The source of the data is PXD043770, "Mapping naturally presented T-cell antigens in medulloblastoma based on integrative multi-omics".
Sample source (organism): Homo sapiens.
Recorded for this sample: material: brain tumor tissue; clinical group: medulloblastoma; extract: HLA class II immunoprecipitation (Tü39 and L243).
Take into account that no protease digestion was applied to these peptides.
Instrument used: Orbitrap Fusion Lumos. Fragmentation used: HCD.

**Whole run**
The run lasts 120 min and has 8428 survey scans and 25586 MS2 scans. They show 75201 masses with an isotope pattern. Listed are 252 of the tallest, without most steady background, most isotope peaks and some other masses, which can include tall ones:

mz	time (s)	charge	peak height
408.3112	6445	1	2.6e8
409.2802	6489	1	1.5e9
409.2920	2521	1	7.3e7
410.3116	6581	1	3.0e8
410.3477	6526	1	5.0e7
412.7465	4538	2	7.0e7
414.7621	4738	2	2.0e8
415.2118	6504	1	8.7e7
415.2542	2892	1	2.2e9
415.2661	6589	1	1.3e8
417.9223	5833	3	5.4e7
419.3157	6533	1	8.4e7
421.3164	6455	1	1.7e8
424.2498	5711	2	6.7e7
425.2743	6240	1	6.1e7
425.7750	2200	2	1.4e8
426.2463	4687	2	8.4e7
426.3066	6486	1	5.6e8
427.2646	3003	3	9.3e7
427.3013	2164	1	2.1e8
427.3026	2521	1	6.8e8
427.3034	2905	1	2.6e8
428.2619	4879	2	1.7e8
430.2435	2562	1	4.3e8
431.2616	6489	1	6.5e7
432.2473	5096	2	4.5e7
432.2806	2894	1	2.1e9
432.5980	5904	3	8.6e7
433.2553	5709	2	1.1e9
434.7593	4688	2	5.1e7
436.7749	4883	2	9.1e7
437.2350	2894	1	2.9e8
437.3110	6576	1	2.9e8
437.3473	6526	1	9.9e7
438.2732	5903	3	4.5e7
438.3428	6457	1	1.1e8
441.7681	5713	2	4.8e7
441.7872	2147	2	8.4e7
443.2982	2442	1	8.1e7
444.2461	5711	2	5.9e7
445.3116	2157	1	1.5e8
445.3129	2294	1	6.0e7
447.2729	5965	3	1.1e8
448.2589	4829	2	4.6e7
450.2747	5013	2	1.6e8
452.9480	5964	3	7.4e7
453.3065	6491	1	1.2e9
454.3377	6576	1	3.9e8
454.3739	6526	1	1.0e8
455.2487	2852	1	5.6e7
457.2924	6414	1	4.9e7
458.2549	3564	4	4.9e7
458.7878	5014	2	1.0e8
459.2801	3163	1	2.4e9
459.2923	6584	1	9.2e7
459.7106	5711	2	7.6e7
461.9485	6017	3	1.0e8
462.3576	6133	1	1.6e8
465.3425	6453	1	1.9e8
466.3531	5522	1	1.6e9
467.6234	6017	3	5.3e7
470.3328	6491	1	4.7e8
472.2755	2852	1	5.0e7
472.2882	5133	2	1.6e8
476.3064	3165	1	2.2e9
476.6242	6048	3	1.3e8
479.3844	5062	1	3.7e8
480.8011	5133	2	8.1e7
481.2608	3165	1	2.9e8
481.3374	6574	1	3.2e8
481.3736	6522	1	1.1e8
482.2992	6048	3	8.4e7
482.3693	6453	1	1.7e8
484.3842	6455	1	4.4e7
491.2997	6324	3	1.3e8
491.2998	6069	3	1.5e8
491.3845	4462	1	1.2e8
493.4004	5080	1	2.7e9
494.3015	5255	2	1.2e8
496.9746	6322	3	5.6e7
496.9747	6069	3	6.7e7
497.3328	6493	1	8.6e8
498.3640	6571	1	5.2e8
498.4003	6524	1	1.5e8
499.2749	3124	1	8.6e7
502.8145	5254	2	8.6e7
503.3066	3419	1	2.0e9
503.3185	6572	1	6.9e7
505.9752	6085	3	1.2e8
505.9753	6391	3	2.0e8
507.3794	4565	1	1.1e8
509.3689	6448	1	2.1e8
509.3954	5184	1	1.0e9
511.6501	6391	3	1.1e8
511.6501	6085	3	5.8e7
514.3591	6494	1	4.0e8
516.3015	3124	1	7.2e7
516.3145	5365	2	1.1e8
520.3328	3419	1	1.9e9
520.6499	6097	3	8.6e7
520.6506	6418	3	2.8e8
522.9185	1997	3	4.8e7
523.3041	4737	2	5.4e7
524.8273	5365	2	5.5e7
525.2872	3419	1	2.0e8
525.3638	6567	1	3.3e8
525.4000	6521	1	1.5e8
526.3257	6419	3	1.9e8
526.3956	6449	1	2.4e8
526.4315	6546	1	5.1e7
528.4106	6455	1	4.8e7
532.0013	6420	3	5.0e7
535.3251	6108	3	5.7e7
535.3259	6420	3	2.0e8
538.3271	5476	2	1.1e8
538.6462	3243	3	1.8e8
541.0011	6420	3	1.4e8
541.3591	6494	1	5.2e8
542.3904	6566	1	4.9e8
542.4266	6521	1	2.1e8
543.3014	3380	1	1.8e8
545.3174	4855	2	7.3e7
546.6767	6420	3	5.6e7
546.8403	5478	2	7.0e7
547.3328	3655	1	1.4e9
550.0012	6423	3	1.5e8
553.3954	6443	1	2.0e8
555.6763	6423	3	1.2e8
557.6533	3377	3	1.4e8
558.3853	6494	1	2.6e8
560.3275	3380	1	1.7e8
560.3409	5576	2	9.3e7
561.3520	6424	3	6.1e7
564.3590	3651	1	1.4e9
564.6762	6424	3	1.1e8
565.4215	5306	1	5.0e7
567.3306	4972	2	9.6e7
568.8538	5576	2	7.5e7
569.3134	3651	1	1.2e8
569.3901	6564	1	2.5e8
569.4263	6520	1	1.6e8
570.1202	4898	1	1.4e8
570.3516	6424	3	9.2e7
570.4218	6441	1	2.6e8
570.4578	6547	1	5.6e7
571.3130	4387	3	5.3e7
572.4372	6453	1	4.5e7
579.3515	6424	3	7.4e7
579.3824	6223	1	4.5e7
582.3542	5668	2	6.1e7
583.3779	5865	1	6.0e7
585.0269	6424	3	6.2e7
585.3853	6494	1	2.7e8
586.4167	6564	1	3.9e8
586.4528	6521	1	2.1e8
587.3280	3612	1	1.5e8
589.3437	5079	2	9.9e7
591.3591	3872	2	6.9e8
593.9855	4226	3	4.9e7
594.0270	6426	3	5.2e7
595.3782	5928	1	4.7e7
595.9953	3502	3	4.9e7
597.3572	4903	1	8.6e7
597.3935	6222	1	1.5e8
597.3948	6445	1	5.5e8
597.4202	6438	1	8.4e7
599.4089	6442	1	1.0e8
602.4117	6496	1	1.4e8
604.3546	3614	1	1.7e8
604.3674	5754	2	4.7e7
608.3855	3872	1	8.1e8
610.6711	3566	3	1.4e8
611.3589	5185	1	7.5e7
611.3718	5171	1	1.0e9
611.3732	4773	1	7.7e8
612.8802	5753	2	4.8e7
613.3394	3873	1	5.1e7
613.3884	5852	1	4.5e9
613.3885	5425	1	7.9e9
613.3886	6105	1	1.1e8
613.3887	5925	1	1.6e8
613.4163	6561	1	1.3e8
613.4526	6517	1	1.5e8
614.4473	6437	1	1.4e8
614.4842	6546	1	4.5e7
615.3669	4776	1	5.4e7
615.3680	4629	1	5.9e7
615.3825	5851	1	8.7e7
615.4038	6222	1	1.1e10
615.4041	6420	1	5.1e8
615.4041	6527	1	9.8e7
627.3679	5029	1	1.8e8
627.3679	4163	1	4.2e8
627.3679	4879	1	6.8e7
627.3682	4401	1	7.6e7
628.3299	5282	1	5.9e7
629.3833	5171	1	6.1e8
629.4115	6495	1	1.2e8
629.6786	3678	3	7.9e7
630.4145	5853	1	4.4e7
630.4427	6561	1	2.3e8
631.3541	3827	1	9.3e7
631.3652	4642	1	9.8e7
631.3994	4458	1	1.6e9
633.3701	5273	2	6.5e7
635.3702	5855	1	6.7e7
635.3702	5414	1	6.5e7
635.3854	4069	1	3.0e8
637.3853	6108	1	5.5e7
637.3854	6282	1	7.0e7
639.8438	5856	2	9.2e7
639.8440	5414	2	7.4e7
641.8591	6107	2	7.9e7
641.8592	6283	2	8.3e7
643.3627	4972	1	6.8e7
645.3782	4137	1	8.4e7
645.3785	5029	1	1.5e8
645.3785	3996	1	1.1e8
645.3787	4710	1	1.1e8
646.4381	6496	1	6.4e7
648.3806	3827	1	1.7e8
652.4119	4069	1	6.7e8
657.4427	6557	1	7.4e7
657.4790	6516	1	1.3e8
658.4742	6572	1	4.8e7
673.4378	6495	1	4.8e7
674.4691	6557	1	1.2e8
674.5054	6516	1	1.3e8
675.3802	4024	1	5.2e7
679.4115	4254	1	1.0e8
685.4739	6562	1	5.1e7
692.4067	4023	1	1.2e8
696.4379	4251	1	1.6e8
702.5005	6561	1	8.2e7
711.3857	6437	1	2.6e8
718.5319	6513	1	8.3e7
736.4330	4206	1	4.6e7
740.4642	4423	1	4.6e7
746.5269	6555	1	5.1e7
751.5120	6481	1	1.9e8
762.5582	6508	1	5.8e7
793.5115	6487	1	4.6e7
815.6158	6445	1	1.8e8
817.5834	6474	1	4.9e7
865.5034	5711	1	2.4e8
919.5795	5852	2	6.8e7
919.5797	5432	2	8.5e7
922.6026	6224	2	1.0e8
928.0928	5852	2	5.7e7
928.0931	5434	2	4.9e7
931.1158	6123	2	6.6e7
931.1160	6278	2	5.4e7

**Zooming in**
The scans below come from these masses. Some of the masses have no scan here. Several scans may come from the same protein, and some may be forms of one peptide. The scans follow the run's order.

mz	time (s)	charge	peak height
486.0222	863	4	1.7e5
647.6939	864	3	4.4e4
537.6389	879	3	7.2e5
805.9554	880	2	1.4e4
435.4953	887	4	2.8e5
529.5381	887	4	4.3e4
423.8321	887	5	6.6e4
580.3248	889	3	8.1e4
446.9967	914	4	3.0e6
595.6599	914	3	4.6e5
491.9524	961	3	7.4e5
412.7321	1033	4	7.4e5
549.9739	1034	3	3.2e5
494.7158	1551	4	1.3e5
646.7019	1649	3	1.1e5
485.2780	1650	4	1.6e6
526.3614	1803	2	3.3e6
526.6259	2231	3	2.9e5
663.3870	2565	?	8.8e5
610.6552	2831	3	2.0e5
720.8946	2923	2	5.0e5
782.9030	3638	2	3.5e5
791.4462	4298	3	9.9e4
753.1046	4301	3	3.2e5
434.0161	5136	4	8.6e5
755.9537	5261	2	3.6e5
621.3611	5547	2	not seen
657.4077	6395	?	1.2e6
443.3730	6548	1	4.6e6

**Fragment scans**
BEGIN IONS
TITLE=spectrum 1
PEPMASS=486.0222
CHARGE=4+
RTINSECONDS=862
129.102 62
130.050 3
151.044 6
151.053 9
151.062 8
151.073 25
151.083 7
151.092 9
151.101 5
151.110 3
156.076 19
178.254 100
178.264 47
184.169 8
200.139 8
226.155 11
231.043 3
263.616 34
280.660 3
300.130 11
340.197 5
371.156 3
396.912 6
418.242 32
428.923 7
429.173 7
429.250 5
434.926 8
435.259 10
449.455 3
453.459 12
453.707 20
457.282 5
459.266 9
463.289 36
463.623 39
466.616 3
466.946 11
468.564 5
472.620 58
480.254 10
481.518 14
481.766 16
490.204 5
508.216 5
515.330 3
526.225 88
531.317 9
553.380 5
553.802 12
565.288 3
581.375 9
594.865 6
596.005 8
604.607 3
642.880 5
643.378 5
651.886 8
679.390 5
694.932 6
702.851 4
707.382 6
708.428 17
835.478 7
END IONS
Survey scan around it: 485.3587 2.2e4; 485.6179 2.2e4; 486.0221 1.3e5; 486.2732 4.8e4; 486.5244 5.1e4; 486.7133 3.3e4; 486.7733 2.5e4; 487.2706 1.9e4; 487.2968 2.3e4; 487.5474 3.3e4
ID: RSSKTFKPKKNIPEGSH
Assignment confidence: firm
Source protein: MOB kinase activator 1A (MOB1A, Q9H8S9) (or a close relative)
Fragment annotation:
y1 156.076
y3 300.130
y4 429.173
y5 526.225
y5 2+ 263.616
y10 2+ 553.802
b4 459.266
b5 2+ 280.660
b6 707.382
b7 835.478
b7 2+ 418.242
b10 2+ 594.865
b10 3+ 396.912
b11 2+ 651.886
b11 3+ 434.926
b12 2+ 708.428
b12 3+ 472.620
b16 3+ 596.005
y5-H2O 508.216
b11-H2O 2+ 642.880
b11-NH3 2+ 643.378
a6 679.390
precursor-H2O 4+ 481.518
precursor-NH3 4+ 481.766
internal-KP 226.155
internal-PEGS 371.156
internal-PKKNI 581.375
b11 3+ iso1 435.259

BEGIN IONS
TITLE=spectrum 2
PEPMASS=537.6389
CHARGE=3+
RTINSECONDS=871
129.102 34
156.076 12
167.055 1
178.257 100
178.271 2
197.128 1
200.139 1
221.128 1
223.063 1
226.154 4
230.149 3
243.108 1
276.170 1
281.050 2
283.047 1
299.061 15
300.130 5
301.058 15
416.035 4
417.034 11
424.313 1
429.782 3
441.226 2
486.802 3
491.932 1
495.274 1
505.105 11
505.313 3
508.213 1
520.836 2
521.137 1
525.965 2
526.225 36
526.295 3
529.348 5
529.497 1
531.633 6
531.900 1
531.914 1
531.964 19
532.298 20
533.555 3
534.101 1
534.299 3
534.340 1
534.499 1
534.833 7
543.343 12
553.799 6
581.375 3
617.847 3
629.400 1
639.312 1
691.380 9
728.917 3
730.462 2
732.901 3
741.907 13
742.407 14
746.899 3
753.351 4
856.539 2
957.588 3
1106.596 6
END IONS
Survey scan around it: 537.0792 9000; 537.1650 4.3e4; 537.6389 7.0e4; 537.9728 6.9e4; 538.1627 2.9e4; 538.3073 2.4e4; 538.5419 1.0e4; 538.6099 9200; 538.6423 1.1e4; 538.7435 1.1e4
Relative to scan 1, the neutral mass is about 330.16 Da lighter. Shared peaks include that scan's y1, y3, y5 and y10 2+. Moved by the same mass, divided by the ion's charge: that scan's b7 to 505.313 (b4 here), b10 2+ to 429.782 (b7 2+ here), b11 2+ to 486.802 (b8 2+ here), b12 2+ to 543.343 (b9 2+ here).
ID: KTFKPKKNIPEGSH
Assignment confidence: firm
Source protein: MOB kinase activator 1A (MOB1A, Q9H8S9) (or a close relative)
Fragment annotation:
y1 156.076
y2 243.108
y3 300.130
y5 526.225
y6 639.312
y7 753.351
y8 2+ 441.226
y10 1106.596
y10 2+ 553.799
y11 2+ 617.847
y12 2+ 691.380
y13 2+ 741.907
b2 230.149
b4 505.313
b6 730.462
b7 2+ 429.782
b8 2+ 486.802
b9 2+ 543.343
y5-H2O 508.213
y13-H2O 2+ 732.901
b9-H2O 2+ 534.340
b9-NH3 2+ 534.833
precursor-H2O 3+ 531.633
precursor-NH3 3+ 531.964
internal-PKKNI 581.375
precursor-NH3 3+ iso1 532.298
y13 2+ iso1 742.407

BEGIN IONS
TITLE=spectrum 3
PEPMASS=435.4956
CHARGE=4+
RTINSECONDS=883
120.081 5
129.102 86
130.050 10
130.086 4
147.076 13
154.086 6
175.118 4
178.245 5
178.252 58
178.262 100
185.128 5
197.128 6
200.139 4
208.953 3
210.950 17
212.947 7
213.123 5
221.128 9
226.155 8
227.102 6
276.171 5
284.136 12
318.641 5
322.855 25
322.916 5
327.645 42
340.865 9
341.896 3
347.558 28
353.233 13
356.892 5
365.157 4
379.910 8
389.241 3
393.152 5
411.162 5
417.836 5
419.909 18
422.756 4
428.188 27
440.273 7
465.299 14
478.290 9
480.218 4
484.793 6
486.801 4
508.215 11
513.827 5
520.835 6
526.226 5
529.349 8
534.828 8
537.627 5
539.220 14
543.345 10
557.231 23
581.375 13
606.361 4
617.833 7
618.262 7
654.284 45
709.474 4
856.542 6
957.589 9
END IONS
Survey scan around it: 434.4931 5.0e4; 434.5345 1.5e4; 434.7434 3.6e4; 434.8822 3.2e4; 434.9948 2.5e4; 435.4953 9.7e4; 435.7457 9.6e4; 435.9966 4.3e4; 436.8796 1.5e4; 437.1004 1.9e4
Relative to scan 2, this peptide measures about 128.06 Da heavier. The peaks in common include scan 2's b8 2+ and b9 2+. Shifted by that mass, divided by the ion's charge: scan 2's y1 to 284.136 (y2 here), y3 to 428.188 (y4 here), y5 to 654.284 (y6 here), y10 2+ to 617.833 (y11 2+ here).
ID: KTFKPKKNIPEGSHQ
Assignment confidence: firm
Source protein: MOB kinase activator 1A (MOB1A, Q9H8S9) (or a close relative)
Fragment annotation:
y1 147.076
y2 284.136
y4 428.188
y5 557.231
y6 654.284
y6 2+ 327.645
y11 2+ 617.833
y14 3+ 537.627
b8 2+ 486.801
b9 2+ 543.345
y1-NH3 130.050
y4-NH3 411.162
y5-H2O 539.220
y6-H2O 2+ 318.641
b2-NH3 213.123
b8-NH3 2+ 478.290
b9-NH3 2+ 534.828
internal-PEGSH 508.215
internal-PKKNI 581.375
imm F 120.081

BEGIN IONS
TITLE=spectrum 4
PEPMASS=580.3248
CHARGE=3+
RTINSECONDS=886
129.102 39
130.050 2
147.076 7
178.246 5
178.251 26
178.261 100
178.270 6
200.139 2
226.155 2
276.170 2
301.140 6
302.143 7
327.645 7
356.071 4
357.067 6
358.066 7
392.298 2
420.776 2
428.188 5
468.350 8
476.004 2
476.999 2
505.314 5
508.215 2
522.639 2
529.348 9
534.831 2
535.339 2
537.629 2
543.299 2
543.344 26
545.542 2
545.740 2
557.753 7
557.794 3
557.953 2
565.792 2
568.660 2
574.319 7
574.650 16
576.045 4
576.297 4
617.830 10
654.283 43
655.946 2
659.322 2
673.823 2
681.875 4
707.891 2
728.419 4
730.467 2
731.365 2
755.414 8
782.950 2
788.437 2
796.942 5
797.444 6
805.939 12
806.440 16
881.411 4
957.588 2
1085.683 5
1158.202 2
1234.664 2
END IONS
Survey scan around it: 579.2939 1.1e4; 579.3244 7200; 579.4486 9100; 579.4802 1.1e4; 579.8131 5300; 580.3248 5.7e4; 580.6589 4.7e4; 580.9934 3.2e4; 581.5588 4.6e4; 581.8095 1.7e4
The same neutral mass as scan 3, at another charge and at about the same time. The peaks in common include that scan's b9 2+, y1, y4, y6, y6 2+, y11 2+ and y14 3+.
ID: KTFKPKKNIPEGSHQ
Assignment confidence: firm
Source protein: MOB kinase activator 1A (MOB1A, Q9H8S9) (or a close relative)
Fragment annotation:
y1 147.076
y4 428.188
y6 654.283
y6 2+ 327.645
y8 881.411
y11 1234.664
y11 2+ 617.830
y12 2+ 681.875
y13 2+ 755.414
y14 2+ 805.939
y14 3+ 537.629
b4 505.314
b6 730.467
b9 1085.683
b9 2+ 543.344
b13 2+ 728.419
b14 2+ 796.942
y1-NH3 130.050
b7-H2O 2+ 420.776
b9-NH3 2+ 534.831
b14-NH3 2+ 788.437
precursor-H2O 3+ 574.319
precursor-NH3 3+ 574.650
internal-PEGSH 508.215
b14 2+ iso1 797.444
y14 2+ iso1 806.440

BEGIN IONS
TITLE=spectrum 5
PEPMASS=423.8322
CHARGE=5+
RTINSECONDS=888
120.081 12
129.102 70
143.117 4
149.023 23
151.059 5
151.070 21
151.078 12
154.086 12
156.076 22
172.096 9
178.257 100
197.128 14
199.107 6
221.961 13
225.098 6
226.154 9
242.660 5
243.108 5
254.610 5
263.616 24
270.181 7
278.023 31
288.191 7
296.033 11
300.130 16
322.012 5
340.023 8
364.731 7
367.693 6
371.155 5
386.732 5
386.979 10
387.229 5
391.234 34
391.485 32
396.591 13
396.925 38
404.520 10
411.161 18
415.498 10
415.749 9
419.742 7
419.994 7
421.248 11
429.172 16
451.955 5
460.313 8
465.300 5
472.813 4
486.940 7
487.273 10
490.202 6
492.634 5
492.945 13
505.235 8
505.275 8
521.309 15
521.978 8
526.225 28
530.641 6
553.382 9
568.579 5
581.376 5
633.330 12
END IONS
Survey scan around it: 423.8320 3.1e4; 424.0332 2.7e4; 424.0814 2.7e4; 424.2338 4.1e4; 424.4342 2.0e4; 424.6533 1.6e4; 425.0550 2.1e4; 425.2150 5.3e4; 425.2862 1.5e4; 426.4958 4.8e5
Compared with scan 1, the neutral mass is about 174.06 Da heavier. Shared peaks include scan 1's y1, y3, y4, y5 and y5 2+. Shifted by that mass, divided by the ion's charge: that scan's b4 to 633.330 (b6 here), b5 2+ to 367.693 (b7 2+ here), b7 2+ to 505.275 (b9 2+ here), b11 3+ to 492.945 (b13 3+ here), b12 3+ to 530.641 (b14 3+ here).
ID: SSRSSKTFKPKKNIPEGSH
Assignment confidence: firm
Source protein: MOB kinase activator 1A (MOB1A, Q9H8S9)
Fragment annotation:
y1 156.076
y2 243.108
y3 300.130
y4 429.172
y5 526.225
y5 2+ 263.616
b5 505.235
b6 633.330
b7 2+ 367.693
b9 2+ 505.275
b13 3+ 492.945
b14 3+ 530.641
y2-H2O 225.098
y4-H2O 411.161
y5-H2O 2+ 254.610
internal-PEGS 371.155
internal-PKKNI 581.376
imm F 120.081

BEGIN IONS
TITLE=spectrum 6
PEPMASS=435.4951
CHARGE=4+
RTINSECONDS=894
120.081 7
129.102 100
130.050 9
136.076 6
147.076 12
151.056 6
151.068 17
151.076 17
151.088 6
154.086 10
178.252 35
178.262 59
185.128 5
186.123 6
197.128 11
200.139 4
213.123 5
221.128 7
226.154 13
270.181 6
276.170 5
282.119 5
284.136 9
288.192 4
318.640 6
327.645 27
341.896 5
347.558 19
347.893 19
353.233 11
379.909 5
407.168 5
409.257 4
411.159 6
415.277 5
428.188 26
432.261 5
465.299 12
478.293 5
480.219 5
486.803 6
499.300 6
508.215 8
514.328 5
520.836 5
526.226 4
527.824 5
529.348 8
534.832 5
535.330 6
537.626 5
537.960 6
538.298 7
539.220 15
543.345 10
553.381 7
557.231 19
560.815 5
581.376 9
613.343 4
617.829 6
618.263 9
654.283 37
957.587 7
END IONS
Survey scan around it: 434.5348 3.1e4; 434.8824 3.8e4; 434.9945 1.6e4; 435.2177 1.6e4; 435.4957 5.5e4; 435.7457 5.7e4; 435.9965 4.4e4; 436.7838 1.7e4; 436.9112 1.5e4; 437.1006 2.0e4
The same neutral mass as scan 4, at another charge and at about the same time. Recurring here: scan 4's b9 2+, y1, y4, y6, y6 2+, y11 2+ and y14 3+.
ID: KTFKPKKNIPEGSHQ
Assignment confidence: firm
Source protein: MOB kinase activator 1A (MOB1A, Q9H8S9) (or a close relative)
Fragment annotation:
y1 147.076
y2 284.136
y4 428.188
y5 557.231
y6 654.283
y6 2+ 327.645
y11 2+ 617.829
y14 3+ 537.626
b8 2+ 486.803
b9 2+ 543.345
y1-NH3 130.050
y4-NH3 411.159
y5-H2O 539.220
y6-H2O 2+ 318.640
b2-NH3 213.123
b8-NH3 2+ 478.293
b9-NH3 2+ 534.832
internal-GSH 282.119
internal-PEGSH 508.215
internal-PKKNI 581.376
imm F 120.081
b9-NH3 2+ iso1 535.330
y14 3+ iso1 537.960
y14 3+ iso2 538.298

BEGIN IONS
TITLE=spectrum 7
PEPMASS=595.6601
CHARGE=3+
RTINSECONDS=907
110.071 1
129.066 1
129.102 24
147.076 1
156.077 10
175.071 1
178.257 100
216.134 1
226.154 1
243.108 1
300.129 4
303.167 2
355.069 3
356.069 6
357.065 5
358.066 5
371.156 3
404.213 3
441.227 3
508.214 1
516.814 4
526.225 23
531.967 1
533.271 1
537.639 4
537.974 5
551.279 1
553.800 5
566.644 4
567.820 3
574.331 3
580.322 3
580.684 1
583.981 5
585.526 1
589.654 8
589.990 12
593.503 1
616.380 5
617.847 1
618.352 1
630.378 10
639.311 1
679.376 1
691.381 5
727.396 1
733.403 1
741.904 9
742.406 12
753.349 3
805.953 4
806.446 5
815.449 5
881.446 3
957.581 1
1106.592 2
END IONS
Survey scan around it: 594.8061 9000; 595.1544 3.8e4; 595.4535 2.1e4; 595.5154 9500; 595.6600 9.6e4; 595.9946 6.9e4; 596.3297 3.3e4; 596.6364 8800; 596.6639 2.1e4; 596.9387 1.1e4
Against scan 1, this peptide measures about 156.10 Da lighter. The peaks in common include that scan's y1, y3, y5 and y10 2+. Moved by the same mass, divided by the ion's charge: scan 1's b4 to 303.167 (b3 here), b6 to 551.279 (b5 here), b7 to 679.376 (b6 here), b10 2+ to 516.814 (b9 2+ here), b12 2+ to 630.378 (b11 2+ here).
ID: SSKTFKPKKNIPEGSH
Assignment confidence: firm
Source protein: MOB kinase activator 1A (MOB1A, Q9H8S9) (or a close relative)
Fragment annotation:
y1 156.077
y2 243.108
y3 300.129
y5 526.225
y6 639.311
y7 753.349
y8 881.446
y8 2+ 441.227
y10 1106.592
y10 2+ 553.800
y11 2+ 617.847
y12 2+ 691.381
y13 2+ 741.904
y14 2+ 805.953
y14 3+ 537.639
y15 3+ 566.644
b2 175.071
b3 303.167
b4 404.213
b5 551.279
b6 679.376
b9 2+ 516.814
b11 2+ 630.378
b15 2+ 815.449
y5-H2O 508.214
b5-H2O 533.271
b15-H2O 2+ 806.446
a2 147.076
precursor-H2O 3+ 589.654
internal-SK 216.134
internal-KP 226.154
internal-PEGS 371.156
imm H 110.071
y14 3+ iso1 537.974
precursor-H2O 3+ iso1 589.990
y11 2+ iso1 618.352
y13 2+ iso1 742.406

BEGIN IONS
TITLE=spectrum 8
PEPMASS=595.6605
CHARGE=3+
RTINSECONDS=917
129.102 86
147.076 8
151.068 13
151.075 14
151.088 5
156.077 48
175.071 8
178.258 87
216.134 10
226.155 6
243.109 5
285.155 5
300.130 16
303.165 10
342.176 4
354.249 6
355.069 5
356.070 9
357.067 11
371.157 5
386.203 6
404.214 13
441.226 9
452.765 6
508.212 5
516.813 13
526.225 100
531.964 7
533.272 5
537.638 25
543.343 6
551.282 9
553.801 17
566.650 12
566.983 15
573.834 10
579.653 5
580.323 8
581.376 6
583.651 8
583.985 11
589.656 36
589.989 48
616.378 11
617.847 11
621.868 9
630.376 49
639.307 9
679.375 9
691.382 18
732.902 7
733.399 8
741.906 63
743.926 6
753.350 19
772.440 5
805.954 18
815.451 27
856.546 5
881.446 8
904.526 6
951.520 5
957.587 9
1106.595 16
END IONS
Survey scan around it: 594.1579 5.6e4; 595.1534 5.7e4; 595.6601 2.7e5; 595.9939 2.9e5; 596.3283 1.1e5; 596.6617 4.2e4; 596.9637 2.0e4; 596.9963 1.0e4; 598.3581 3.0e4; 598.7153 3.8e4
The same precursor as scan 7 and at about the same time. Shared peaks include scan 7's y10, y10 2+, y11 2+, y12 2+, y13 2+, y14 2+, y14 3+ and y15 3+.
ID: SSKTFKPKKNIPEGSH
Assignment confidence: firm
Source protein: MOB kinase activator 1A (MOB1A, Q9H8S9) (or a close relative)
Fragment annotation:
y1 156.077
y2 243.109
y3 300.130
y5 526.225
y6 639.307
y7 753.350
y8 881.446
y8 2+ 441.226
y10 1106.595
y10 2+ 553.801
y11 2+ 617.847
y12 2+ 691.382
y13 2+ 741.906
y14 2+ 805.954
y14 3+ 537.638
y15 3+ 566.650
b2 175.071
b3 303.165
b4 404.214
b5 551.282
b6 679.375
b8 904.526
b8 2+ 452.765
b9 2+ 516.813
b10 2+ 573.834
b11 2+ 630.376
b15 2+ 815.451
y5-H2O 508.212
y13-H2O 2+ 732.902
y13-NH3 2+ 733.399
b3-H2O 285.155
b4-H2O 386.203
b5-H2O 533.272
b11-NH3 2+ 621.868
a2 147.076
precursor-H2O 3+ 589.656
precursor-NH3 3+ 589.989
internal-SK 216.134
internal-KP 226.155
internal-KPK 354.249
internal-PEGS 371.157
internal-PKKNI 581.376
y15 3+ iso1 566.983

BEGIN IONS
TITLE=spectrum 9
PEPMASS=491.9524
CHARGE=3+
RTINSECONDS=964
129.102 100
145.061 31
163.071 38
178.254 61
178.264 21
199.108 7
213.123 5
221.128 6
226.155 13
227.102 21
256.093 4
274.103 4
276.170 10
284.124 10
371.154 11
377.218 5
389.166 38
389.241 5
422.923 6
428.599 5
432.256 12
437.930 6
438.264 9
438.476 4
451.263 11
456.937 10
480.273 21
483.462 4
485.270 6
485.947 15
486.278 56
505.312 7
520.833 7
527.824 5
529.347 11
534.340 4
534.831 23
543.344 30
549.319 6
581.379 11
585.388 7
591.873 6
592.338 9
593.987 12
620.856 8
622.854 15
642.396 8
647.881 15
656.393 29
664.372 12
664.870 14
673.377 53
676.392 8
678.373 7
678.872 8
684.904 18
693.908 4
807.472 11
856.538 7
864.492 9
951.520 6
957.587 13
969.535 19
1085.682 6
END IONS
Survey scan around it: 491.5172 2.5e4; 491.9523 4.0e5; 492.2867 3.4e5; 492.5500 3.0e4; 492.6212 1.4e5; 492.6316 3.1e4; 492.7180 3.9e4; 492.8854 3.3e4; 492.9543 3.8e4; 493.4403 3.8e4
Compared with scan 2, the neutral mass is about 137.06 Da lighter. Recurring here: scan 2's b4 and b9 2+. Moved by the same mass, divided by the ion's charge: scan 2's y3 to 163.071 (y2 here), y5 to 389.166 (y4 here), y10 to 969.535 (y9 here), y10 2+ to 485.270 (y9 2+ here), y11 2+ to 549.319 (y10 2+ here).
ID: KTFKPKKNIPEGS
Assignment confidence: firm
Source protein: MOB kinase activator 1A (MOB1A, Q9H8S9) (or a close relative)
Fragment annotation:
y2 163.071
y4 389.166
y9 969.535
y9 2+ 485.270
y10 2+ 549.319
y11 2+ 622.854
y12 2+ 673.377
b3 377.218
b4 505.312
b9 1085.682
b9 2+ 543.344
b10 2+ 591.873
b11 2+ 656.393
b12 2+ 684.904
y2-H2O 145.061
y3-H2O 274.103
y4-H2O 371.154
y9-H2O 951.520
y12-H2O 2+ 664.372
b2-NH3 213.123
b9-H2O 2+ 534.340
b9-NH3 2+ 534.831
b11-NH3 2+ 647.881
b12-NH3 2+ 676.392
precursor-H2O 3+ 485.947
precursor-NH3 3+ 486.278
internal-PE-CO 199.108
internal-KP 226.155
internal-PE 227.102
internal-FK 276.170
internal-PEG 284.124
internal-PKKNI 581.379
y12-H2O 2+ iso1 664.870

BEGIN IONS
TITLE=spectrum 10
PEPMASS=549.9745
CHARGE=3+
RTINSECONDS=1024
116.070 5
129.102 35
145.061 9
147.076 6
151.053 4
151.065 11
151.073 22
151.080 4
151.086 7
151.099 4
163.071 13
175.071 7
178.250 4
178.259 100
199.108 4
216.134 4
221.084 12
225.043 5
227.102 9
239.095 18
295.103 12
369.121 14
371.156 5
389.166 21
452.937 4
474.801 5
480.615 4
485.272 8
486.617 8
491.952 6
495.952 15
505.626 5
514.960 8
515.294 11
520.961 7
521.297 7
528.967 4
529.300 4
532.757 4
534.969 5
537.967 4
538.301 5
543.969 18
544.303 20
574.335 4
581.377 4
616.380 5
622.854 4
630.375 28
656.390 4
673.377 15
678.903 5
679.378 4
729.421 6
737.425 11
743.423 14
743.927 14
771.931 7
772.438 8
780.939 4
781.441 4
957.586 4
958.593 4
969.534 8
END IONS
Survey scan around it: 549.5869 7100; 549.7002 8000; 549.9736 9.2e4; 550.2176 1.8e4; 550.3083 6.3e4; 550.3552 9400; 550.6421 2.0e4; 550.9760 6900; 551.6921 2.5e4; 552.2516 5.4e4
Against scan 7, the neutral mass is about 137.06 Da lighter. Shared peaks include that scan's b2, b6 and b11 2+. Shifted by that mass, divided by the ion's charge: scan 7's y3 to 163.071 (y2 here), y5 to 389.166 (y4 here), y10 to 969.534 (y9 here), y10 2+ to 485.272 (y9 2+ here), y12 2+ to 622.854 (y11 2+ here).
ID: SSKTFKPKKNIPEGS
Assignment confidence: firm
Source protein: MOB kinase activator 1A (MOB1A, Q9H8S9) (or a close relative)
Fragment annotation:
y2 163.071
y4 389.166
y9 969.534
y9 2+ 485.272
y11 2+ 622.854
y12 2+ 673.377
y13 2+ 737.425
y13 3+ 491.952
y14 2+ 780.939
y14 3+ 520.961
b2 175.071
b6 679.378
b11 2+ 630.375
b12 2+ 678.903
b13 2+ 743.423
b14 2+ 771.931
y2-H2O 145.061
y4-H2O 371.156
a2 147.076
precursor-H2O 3+ 543.969
precursor-NH3 3+ 544.303
internal-PKKNI 581.377
y14 3+ iso1 521.297
b13 2+ iso1 743.927
b14 2+ iso1 772.438
y14 2+ iso1 781.441

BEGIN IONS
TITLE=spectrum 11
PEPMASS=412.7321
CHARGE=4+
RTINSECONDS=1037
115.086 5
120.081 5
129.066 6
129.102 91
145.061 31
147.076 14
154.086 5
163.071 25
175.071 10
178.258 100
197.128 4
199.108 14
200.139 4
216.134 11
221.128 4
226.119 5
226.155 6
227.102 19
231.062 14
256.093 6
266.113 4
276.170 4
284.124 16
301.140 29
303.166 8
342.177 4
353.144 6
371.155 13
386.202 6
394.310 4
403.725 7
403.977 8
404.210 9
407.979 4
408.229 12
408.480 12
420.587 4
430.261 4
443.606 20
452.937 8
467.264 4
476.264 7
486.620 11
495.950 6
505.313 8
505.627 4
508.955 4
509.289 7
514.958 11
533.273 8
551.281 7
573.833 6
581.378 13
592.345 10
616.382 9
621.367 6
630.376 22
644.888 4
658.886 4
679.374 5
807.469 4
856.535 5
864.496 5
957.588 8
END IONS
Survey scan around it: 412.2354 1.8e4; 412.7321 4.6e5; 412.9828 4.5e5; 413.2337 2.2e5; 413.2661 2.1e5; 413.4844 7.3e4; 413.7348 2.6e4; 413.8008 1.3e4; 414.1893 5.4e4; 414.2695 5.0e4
Same neutral mass as scan 10, at another charge and at about the same time. Recurring here: that scan's b2, b6, b11 2+ and y2.
ID: SSKTFKPKKNIPEGS
Assignment confidence: firm
Source protein: MOB kinase activator 1A (MOB1A, Q9H8S9) (or a close relative)
Fragment annotation:
y2 163.071
b2 175.071
b3 303.166
b4 404.210
b5 551.281
b6 679.374
b10 2+ 573.833
b11 2+ 630.376
b11 3+ 420.587
b12 3+ 452.937
b13 3+ 495.950
b14 3+ 514.958
y2-H2O 145.061
y4-H2O 371.155
y9-H2O 2+ 476.264
b4-H2O 386.202
b5-H2O 533.273
b11-H2O 2+ 621.367
a2 147.076
precursor-H2O 4+ 408.229
internal-PEG-H2O 266.113
internal-PEG 284.124
internal-KTFK 505.313
internal-PKKNI 581.378
imm F 120.081
precursor-H2O 4+ iso1 408.480

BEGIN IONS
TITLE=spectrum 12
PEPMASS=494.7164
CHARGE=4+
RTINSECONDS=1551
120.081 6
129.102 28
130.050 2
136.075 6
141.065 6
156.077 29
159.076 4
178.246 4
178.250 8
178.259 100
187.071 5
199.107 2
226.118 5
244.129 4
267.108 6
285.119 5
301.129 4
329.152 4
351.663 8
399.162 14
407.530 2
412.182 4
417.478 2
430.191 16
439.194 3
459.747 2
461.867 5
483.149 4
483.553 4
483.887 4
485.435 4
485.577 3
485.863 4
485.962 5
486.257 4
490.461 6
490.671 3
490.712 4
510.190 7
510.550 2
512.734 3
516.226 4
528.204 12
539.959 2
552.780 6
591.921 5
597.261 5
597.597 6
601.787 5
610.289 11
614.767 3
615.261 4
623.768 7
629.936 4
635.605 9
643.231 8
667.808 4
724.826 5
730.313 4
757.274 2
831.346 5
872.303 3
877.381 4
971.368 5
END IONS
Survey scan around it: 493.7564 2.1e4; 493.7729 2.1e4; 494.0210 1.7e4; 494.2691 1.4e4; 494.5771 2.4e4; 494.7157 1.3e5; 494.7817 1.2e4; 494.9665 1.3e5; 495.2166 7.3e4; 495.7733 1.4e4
ID: ADKDYHFKVDNDENEH
Assignment confidence: firm
Source protein: Nucleophosmin (NPM1, P06748)
Fragment annotation:
y1 156.077
y2 285.119
y3 399.162
y4 528.204
y5 643.231
y6 757.274
y7 872.303
y8 971.368
y10 2+ 623.768
y11 3+ 461.867
y12 3+ 516.226
y13 2+ 831.346
y14 3+ 597.261
y15 3+ 635.605
b2 187.071
b4 430.191
b6 730.313
b7 877.381
b7 2+ 439.194
b9 2+ 552.780
b10 2+ 610.289
b12 2+ 724.826
b12 3+ 483.553
y2-H2O 267.108
y4-H2O 510.190
y10-H2O 2+ 614.767
y10-NH3 2+ 615.261
b4-H2O 412.182
a2 159.076
precursor-NH3 4+ 490.461
internal-DK 244.129
internal-YH 301.129
imm F 120.081
imm Y 136.075
b12 3+ iso1 483.887
precursor-NH3 4+ iso1 490.712
y14 3+ iso1 597.597

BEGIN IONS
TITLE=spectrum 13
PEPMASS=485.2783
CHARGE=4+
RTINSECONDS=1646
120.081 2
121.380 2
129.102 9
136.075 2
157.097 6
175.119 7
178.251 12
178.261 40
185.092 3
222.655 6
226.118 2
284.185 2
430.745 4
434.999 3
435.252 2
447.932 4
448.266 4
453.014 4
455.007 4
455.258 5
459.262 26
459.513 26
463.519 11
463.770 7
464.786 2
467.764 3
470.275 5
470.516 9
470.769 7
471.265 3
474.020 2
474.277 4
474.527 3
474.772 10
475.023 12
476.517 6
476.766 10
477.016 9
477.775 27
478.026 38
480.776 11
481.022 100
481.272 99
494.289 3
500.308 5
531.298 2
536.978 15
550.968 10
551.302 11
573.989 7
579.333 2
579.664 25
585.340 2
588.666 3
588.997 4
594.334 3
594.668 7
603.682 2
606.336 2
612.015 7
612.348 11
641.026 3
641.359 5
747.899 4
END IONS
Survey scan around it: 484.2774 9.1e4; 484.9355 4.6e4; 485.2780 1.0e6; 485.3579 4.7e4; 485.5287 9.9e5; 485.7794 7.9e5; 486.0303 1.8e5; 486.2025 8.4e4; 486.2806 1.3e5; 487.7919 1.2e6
ID: SPQQRWRAKVQERIR
Assignment confidence: firm
Source protein: Matrix Gla protein (MGP, P08493)
Fragment annotation:
y1 175.119
y3 2+ 222.655
y7 2+ 464.786
y8 2+ 500.308
y10 3+ 447.932
y13 3+ 585.340
y14 4+ 463.519
b2 185.092
b12 2+ 747.899
b13 3+ 550.968
b14 3+ 588.666
a2 157.097
precursor-H2O 4+ 480.776
precursor-NH3 4+ 481.022
y10 3+ iso1 448.266
y14 4+ iso1 463.770
precursor-NH3 4+ iso1 481.272
b13 3+ iso1 551.302
b14 3+ iso1 588.997

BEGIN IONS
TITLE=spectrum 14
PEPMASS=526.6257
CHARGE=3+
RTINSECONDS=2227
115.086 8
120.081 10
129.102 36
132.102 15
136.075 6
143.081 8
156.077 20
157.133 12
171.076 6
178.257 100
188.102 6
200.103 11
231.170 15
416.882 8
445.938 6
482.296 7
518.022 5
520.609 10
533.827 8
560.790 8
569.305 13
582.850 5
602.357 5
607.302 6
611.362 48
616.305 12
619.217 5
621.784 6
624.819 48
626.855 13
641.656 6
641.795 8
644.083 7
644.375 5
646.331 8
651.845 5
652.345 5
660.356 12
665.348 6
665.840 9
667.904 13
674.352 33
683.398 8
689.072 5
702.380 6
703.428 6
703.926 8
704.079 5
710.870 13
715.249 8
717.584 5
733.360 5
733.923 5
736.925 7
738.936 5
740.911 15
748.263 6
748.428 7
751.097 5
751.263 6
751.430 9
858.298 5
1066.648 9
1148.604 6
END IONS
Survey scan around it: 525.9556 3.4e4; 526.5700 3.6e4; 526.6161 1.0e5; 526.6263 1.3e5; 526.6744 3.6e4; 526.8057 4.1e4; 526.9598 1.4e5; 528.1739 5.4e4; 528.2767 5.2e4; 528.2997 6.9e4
ID: AQKGNFSKTSAQVVL
Assignment confidence: firm
Source protein: Cytoskeleton-associated protein 5 (CKAP5, Q14008)
Fragment annotation:
y1 132.102
y2 231.170
b2 200.103
b6 646.331
b7 733.360
b11 2+ 560.790
b12 2+ 624.819
b13 2+ 674.352
b12-NH3 2+ 616.305
b13-H2O 2+ 665.348
b13-NH3 2+ 665.840
imm F 120.081

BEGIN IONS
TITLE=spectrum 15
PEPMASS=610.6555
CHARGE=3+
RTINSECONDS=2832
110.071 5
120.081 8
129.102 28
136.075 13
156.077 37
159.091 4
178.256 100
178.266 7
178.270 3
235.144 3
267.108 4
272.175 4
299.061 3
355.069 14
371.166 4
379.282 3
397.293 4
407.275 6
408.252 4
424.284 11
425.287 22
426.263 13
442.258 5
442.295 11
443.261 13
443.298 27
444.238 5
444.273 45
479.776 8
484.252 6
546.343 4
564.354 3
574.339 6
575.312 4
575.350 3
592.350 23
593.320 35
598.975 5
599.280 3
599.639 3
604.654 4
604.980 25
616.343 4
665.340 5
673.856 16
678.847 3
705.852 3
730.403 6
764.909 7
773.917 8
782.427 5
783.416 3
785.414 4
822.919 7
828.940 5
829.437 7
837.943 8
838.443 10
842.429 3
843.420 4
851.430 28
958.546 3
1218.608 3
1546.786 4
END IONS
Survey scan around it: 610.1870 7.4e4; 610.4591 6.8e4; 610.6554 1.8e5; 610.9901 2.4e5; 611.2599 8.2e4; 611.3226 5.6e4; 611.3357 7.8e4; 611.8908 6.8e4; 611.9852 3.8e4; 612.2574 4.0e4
ID: KGGSYLGREVALDLSQH
Assignment confidence: good
Source protein: Sulfhydryl oxidase 1 (QSOX1, O00391)
Fragment annotation:
y1 156.077
y3 371.166
y4 484.252
y5 599.280
y15 2+ 822.919
y16 2+ 851.430
b12 2+ 616.343
b13 2+ 673.856
b14 2+ 730.403
b15 2+ 773.917
b16 2+ 837.943
y2-NH3 267.108
y16-H2O 2+ 842.429
b13-NH3 2+ 665.340
b15-H2O 2+ 764.909
b16-H2O 2+ 828.940
b16-NH3 2+ 829.437
precursor-H2O 3+ 604.654
precursor-NH3 3+ 604.980
imm H 110.071
imm Y 136.075
b16 2+ iso1 838.443

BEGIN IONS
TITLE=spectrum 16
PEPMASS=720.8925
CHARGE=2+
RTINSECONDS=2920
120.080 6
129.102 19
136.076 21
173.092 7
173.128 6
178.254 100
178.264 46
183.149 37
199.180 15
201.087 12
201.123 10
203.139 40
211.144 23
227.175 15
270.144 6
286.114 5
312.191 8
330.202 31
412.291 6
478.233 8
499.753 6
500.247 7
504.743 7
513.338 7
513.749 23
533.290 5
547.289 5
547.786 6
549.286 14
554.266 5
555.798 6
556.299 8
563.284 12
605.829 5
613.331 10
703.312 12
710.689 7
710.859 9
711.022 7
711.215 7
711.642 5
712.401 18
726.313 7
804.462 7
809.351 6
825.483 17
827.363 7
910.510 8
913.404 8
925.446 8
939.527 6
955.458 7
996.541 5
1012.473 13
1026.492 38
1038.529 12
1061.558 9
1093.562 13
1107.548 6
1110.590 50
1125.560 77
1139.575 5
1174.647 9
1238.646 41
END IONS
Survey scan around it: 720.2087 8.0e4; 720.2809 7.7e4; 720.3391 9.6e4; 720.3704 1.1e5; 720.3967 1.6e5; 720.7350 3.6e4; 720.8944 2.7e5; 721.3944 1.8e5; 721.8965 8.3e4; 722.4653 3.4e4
ID: ISSM(ox)YQTKAVIIA
Assignment confidence: firm
Source protein: Protein lifeguard 3 (TMBIM1, Q969X1)
Fragment annotation:
y2 203.139
b2 201.123
b6 726.313
b7 827.363
b8 955.458
b8 2+ 478.233
b9 1026.492
b9 2+ 513.749
b10 1125.560
b10 2+ 563.284
b11 1238.646
b3-H2O 270.144
b7-H2O 809.351
b9-H2O 2+ 504.743
b10-CH4SO 1061.558
b10-H2O 1107.548
b11-CH4SO 1174.647
a2 173.128
internal-KAVI 412.291
imm Y 136.076

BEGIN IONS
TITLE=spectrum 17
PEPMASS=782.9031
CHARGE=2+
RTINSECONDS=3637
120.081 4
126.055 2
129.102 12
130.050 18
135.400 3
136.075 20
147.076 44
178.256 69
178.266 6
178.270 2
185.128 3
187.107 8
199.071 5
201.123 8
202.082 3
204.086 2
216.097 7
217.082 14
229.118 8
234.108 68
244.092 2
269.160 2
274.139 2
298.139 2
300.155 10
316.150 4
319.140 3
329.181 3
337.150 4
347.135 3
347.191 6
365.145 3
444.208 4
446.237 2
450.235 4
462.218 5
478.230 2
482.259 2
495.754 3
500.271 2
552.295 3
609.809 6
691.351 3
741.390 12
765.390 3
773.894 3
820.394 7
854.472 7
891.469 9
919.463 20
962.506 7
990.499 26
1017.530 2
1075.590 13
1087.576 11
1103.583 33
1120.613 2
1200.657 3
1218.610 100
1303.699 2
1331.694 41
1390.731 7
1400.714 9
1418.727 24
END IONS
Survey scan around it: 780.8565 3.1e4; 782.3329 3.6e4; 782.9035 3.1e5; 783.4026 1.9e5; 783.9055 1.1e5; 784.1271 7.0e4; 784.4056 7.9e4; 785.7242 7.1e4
ID: GGSYLGREVALDLSQ
Assignment confidence: firm
Source protein: Sulfhydryl oxidase 1 (QSOX1, O00391)
Fragment annotation:
y1 147.076
y2 234.108
y3 347.191
y4 462.218
y10 1087.576
y11 1200.657
b3 202.082
b4 365.145
b5 478.230
b7 691.351
b8 820.394
b9 919.463
b10 990.499
b10 2+ 495.754
b11 1103.583
b11 2+ 552.295
b12 1218.610
b12 2+ 609.809
b13 1331.694
b14 1418.727
y1-NH3 130.050
y2-H2O 216.097
y2-NH3 217.082
y3-H2O 329.181
y4-H2O 444.208
b4-H2O 347.135
b14-H2O 1400.714
a4 337.150
a5 450.235
a9 891.469
a10 962.506
a11 1075.590
a13 1303.699
a14 1390.731
precursor-H2O 2+ 773.894
internal-AL 185.128
internal-LS 201.123
internal-EV 229.118
internal-DLS-H2O 298.139
internal-EVA 300.155
internal-DLS 316.150
imm Y 136.075

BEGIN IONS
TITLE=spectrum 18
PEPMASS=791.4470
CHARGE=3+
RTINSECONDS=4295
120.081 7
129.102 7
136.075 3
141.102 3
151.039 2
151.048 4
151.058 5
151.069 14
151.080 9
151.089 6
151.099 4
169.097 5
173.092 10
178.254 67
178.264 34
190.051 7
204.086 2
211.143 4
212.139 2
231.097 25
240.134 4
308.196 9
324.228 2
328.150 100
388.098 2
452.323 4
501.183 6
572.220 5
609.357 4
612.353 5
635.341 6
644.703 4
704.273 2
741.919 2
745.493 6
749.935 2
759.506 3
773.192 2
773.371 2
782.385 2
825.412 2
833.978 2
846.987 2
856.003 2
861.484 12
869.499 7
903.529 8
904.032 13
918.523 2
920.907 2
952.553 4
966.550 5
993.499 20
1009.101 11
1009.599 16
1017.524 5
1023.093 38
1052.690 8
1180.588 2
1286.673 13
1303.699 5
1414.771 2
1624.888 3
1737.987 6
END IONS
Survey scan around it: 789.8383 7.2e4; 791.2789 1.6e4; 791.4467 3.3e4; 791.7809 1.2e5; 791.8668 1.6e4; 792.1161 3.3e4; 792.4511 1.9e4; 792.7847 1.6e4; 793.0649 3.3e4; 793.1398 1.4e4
ID: APAPEERIEPPVKPLLPPLPPD
Assignment confidence: good
Source protein: Adipocyte enhancer-binding protein 1 (AEBP1, Q8IUX7)
Fragment annotation:
y2 231.097
y3 328.150
y6 635.341
b2 169.097
b3 240.134
b9 993.499
b12 1286.673
b13 1414.771
b16 1737.987
b16 2+ 869.499
b18 2+ 966.550
b19 2+ 1023.093
a2 141.102
a3 212.139
internal-PL 211.143
internal-LPP 308.196
internal-PLL 324.228
internal-KPLL 452.323

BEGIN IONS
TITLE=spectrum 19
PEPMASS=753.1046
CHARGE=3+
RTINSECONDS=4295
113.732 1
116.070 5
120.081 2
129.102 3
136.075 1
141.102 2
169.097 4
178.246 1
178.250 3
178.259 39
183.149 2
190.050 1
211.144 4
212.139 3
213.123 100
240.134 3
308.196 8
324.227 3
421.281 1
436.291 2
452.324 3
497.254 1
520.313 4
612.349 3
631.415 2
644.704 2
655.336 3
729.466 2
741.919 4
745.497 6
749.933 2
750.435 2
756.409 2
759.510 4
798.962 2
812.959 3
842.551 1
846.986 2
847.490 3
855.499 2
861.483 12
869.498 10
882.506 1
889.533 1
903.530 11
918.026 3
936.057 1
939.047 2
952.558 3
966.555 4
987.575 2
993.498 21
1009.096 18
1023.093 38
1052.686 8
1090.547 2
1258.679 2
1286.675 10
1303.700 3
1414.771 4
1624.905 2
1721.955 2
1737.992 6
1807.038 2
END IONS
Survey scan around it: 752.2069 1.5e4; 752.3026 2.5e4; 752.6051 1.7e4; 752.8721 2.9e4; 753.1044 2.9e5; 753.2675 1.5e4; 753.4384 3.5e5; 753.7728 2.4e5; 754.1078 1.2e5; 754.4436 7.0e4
Relative to scan 18, this peptide measures about 115.03 Da lighter. The peaks in common include scan 18's b3, b9, b12, b13, b16, b16 2+, b18 2+ and b19 2+. Moved by the same mass: that scan's y2 to 116.070 (y1 here), y3 to 213.123 (y2 here), y6 to 520.313 (y5 here).
ID: APAPEERIEPPVKPLLPPLPP
Assignment confidence: firm
Source protein: Adipocyte enhancer-binding protein 1 (AEBP1, Q8IUX7)
Fragment annotation:
y1 116.070
y2 213.123
y5 520.313
b2 169.097
b3 240.134
b9 993.498
b9 2+ 497.254
b10 1090.547
b12 1286.675
b13 1414.771
b14 2+ 756.409
b15 1624.905
b15 2+ 812.959
b16 1737.992
b16 2+ 869.498
b17 2+ 918.026
b18 2+ 966.555
b19 2+ 1023.093
y3-H2O 308.196
a2 141.102
a3 212.139
a12 1258.679
internal-PL-CO 183.149
internal-PL 211.144
internal-PLL 324.227
internal-PLLP 421.281
internal-KPLL 452.324
internal-PLLPPL 631.415

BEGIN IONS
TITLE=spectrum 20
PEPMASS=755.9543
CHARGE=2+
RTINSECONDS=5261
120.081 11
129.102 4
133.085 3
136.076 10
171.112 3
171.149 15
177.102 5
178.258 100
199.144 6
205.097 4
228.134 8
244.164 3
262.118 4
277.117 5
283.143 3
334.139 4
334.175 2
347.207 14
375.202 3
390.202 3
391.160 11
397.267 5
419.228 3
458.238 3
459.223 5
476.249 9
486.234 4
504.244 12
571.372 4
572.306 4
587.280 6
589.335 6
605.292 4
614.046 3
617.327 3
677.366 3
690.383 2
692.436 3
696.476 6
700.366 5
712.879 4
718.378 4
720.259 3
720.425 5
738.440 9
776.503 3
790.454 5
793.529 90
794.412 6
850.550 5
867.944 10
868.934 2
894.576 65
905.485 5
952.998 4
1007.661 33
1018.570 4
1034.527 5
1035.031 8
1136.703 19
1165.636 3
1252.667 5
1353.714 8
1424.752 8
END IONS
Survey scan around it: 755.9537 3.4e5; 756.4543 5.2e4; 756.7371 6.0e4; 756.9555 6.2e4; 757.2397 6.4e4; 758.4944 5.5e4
ID: LGGFEITPPVVLRL
Assignment confidence: firm
Source protein: Nucleophosmin (NPM1, P06748)
Fragment annotation:
y6 696.476
y7 793.529
y7 2+ 397.267
y8 894.576
y9 1007.661
y10 1136.703
b2 171.112
b3 228.134
b4 375.202
b5 504.244
b6 617.327
b7 718.378
y7-NH3 776.503
b5-H2O 486.234
b7-H2O 700.366
a4 347.207
a5 476.249
a6 589.335
a7 690.383
internal-VV-CO 171.149
internal-GF-CO 177.102
internal-VV 199.144
internal-GF 205.097
internal-GGF 262.118
internal-FE 277.117
internal-GFE 334.139
internal-FEI 390.202
internal-GGFE 391.160
imm F 120.081

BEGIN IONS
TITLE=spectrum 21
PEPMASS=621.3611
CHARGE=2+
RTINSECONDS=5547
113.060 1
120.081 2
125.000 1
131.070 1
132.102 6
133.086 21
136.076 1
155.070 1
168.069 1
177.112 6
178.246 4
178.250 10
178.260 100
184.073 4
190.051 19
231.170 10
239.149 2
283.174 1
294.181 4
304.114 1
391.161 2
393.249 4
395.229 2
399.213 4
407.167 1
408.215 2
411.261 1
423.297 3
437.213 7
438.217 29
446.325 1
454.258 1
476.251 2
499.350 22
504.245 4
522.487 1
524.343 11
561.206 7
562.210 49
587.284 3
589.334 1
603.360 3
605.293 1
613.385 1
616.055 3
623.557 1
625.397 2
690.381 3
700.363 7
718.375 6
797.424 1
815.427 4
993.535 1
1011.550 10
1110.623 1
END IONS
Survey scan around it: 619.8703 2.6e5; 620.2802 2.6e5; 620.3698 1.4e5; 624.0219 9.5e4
Compared with scan 20, this peptide measures about 269.19 Da lighter. Shared peaks include scan 20's b5 and b7. Moved by the same mass: scan 20's y7 to 524.343 (y5 here), y8 to 625.397 (y6 here).
ID: LGGFEITPPVVL
Assignment confidence: firm
Source protein: Nucleophosmin (NPM1, P06748)
Fragment annotation:
y1 132.102
y2 231.170
y5 524.343
y6 625.397
b5 504.245
b7 718.375
b8 815.427
b10 1011.550
b11 1110.623
b7-H2O 700.363
b8-H2O 797.424
b10-H2O 993.535
a5 476.251
a7 690.381
imm F 120.081

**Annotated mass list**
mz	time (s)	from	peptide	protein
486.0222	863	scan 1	RSSKTFKPKKNIPEGSH	MOB1A (or a close relative)
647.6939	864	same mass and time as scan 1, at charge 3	RSSKTFKPKKNIPEGSH	MOB1A (or a close relative)
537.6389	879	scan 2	KTFKPKKNIPEGSH	MOB1A (or a close relative)
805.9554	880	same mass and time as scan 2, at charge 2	KTFKPKKNIPEGSH	MOB1A (or a close relative)
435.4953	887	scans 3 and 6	KTFKPKKNIPEGSHQ	MOB1A (or a close relative)
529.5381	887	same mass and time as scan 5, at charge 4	SSRSSKTFKPKKNIPEGSH	MOB1A
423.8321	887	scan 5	SSRSSKTFKPKKNIPEGSH	MOB1A
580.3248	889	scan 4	KTFKPKKNIPEGSHQ	MOB1A (or a close relative)
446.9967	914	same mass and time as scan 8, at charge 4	SSKTFKPKKNIPEGSH	MOB1A (or a close relative)
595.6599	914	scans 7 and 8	SSKTFKPKKNIPEGSH	MOB1A (or a close relative)
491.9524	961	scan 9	KTFKPKKNIPEGS	MOB1A (or a close relative)
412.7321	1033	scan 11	SSKTFKPKKNIPEGS	MOB1A (or a close relative)
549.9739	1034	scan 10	SSKTFKPKKNIPEGS	MOB1A (or a close relative)
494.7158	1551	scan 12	ADKDYHFKVDNDENEH	NPM1
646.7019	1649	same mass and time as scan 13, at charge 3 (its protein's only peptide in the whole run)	SPQQRWRAKVQERIR	MGP (rests on one peptide)
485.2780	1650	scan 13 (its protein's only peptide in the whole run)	SPQQRWRAKVQERIR	MGP (rests on one peptide)
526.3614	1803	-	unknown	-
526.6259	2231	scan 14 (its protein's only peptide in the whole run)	AQKGNFSKTSAQVVL	CKAP5 (rests on one peptide)
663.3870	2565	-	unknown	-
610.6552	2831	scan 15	KGGSYLGREVALDLSQH	QSOX1
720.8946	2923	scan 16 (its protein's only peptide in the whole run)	ISSM(ox)YQTKAVIIA	TMBIM1 (rests on one peptide)
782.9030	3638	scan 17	GGSYLGREVALDLSQ	QSOX1
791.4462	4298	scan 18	APAPEERIEPPVKPLLPPLPPD	AEBP1
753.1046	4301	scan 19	APAPEERIEPPVKPLLPPLPP	AEBP1
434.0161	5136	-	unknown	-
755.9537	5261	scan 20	LGGFEITPPVVLRL	NPM1
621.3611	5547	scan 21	LGGFEITPPVVL	NPM1
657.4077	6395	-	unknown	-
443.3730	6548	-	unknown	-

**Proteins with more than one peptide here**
- Scans 1, 2, 3, 4, 5, 6, 7, 8, 9, 10 and 11: 7 peptides of MOB kinase activator 1A (MOB1A, Q9H8S9). These scans cover residues 6-25 of its 216 residues. 6 of the peptides could also come from a close relative.
- Scans 12, 20 and 21: 3 peptides of Nucleophosmin (NPM1, P06748). These scans cover residues 25-40 and 89-102 of its 294 residues.
- Scans 15 and 17: 2 peptides of Sulfhydryl oxidase 1 (QSOX1, O00391). These scans cover residues 194-210 of its 747 residues.
- Scans 18 and 19: 2 peptides of Adipocyte enhancer-binding protein 1 (AEBP1, Q8IUX7). These scans cover residues 280-301 of its 1158 residues.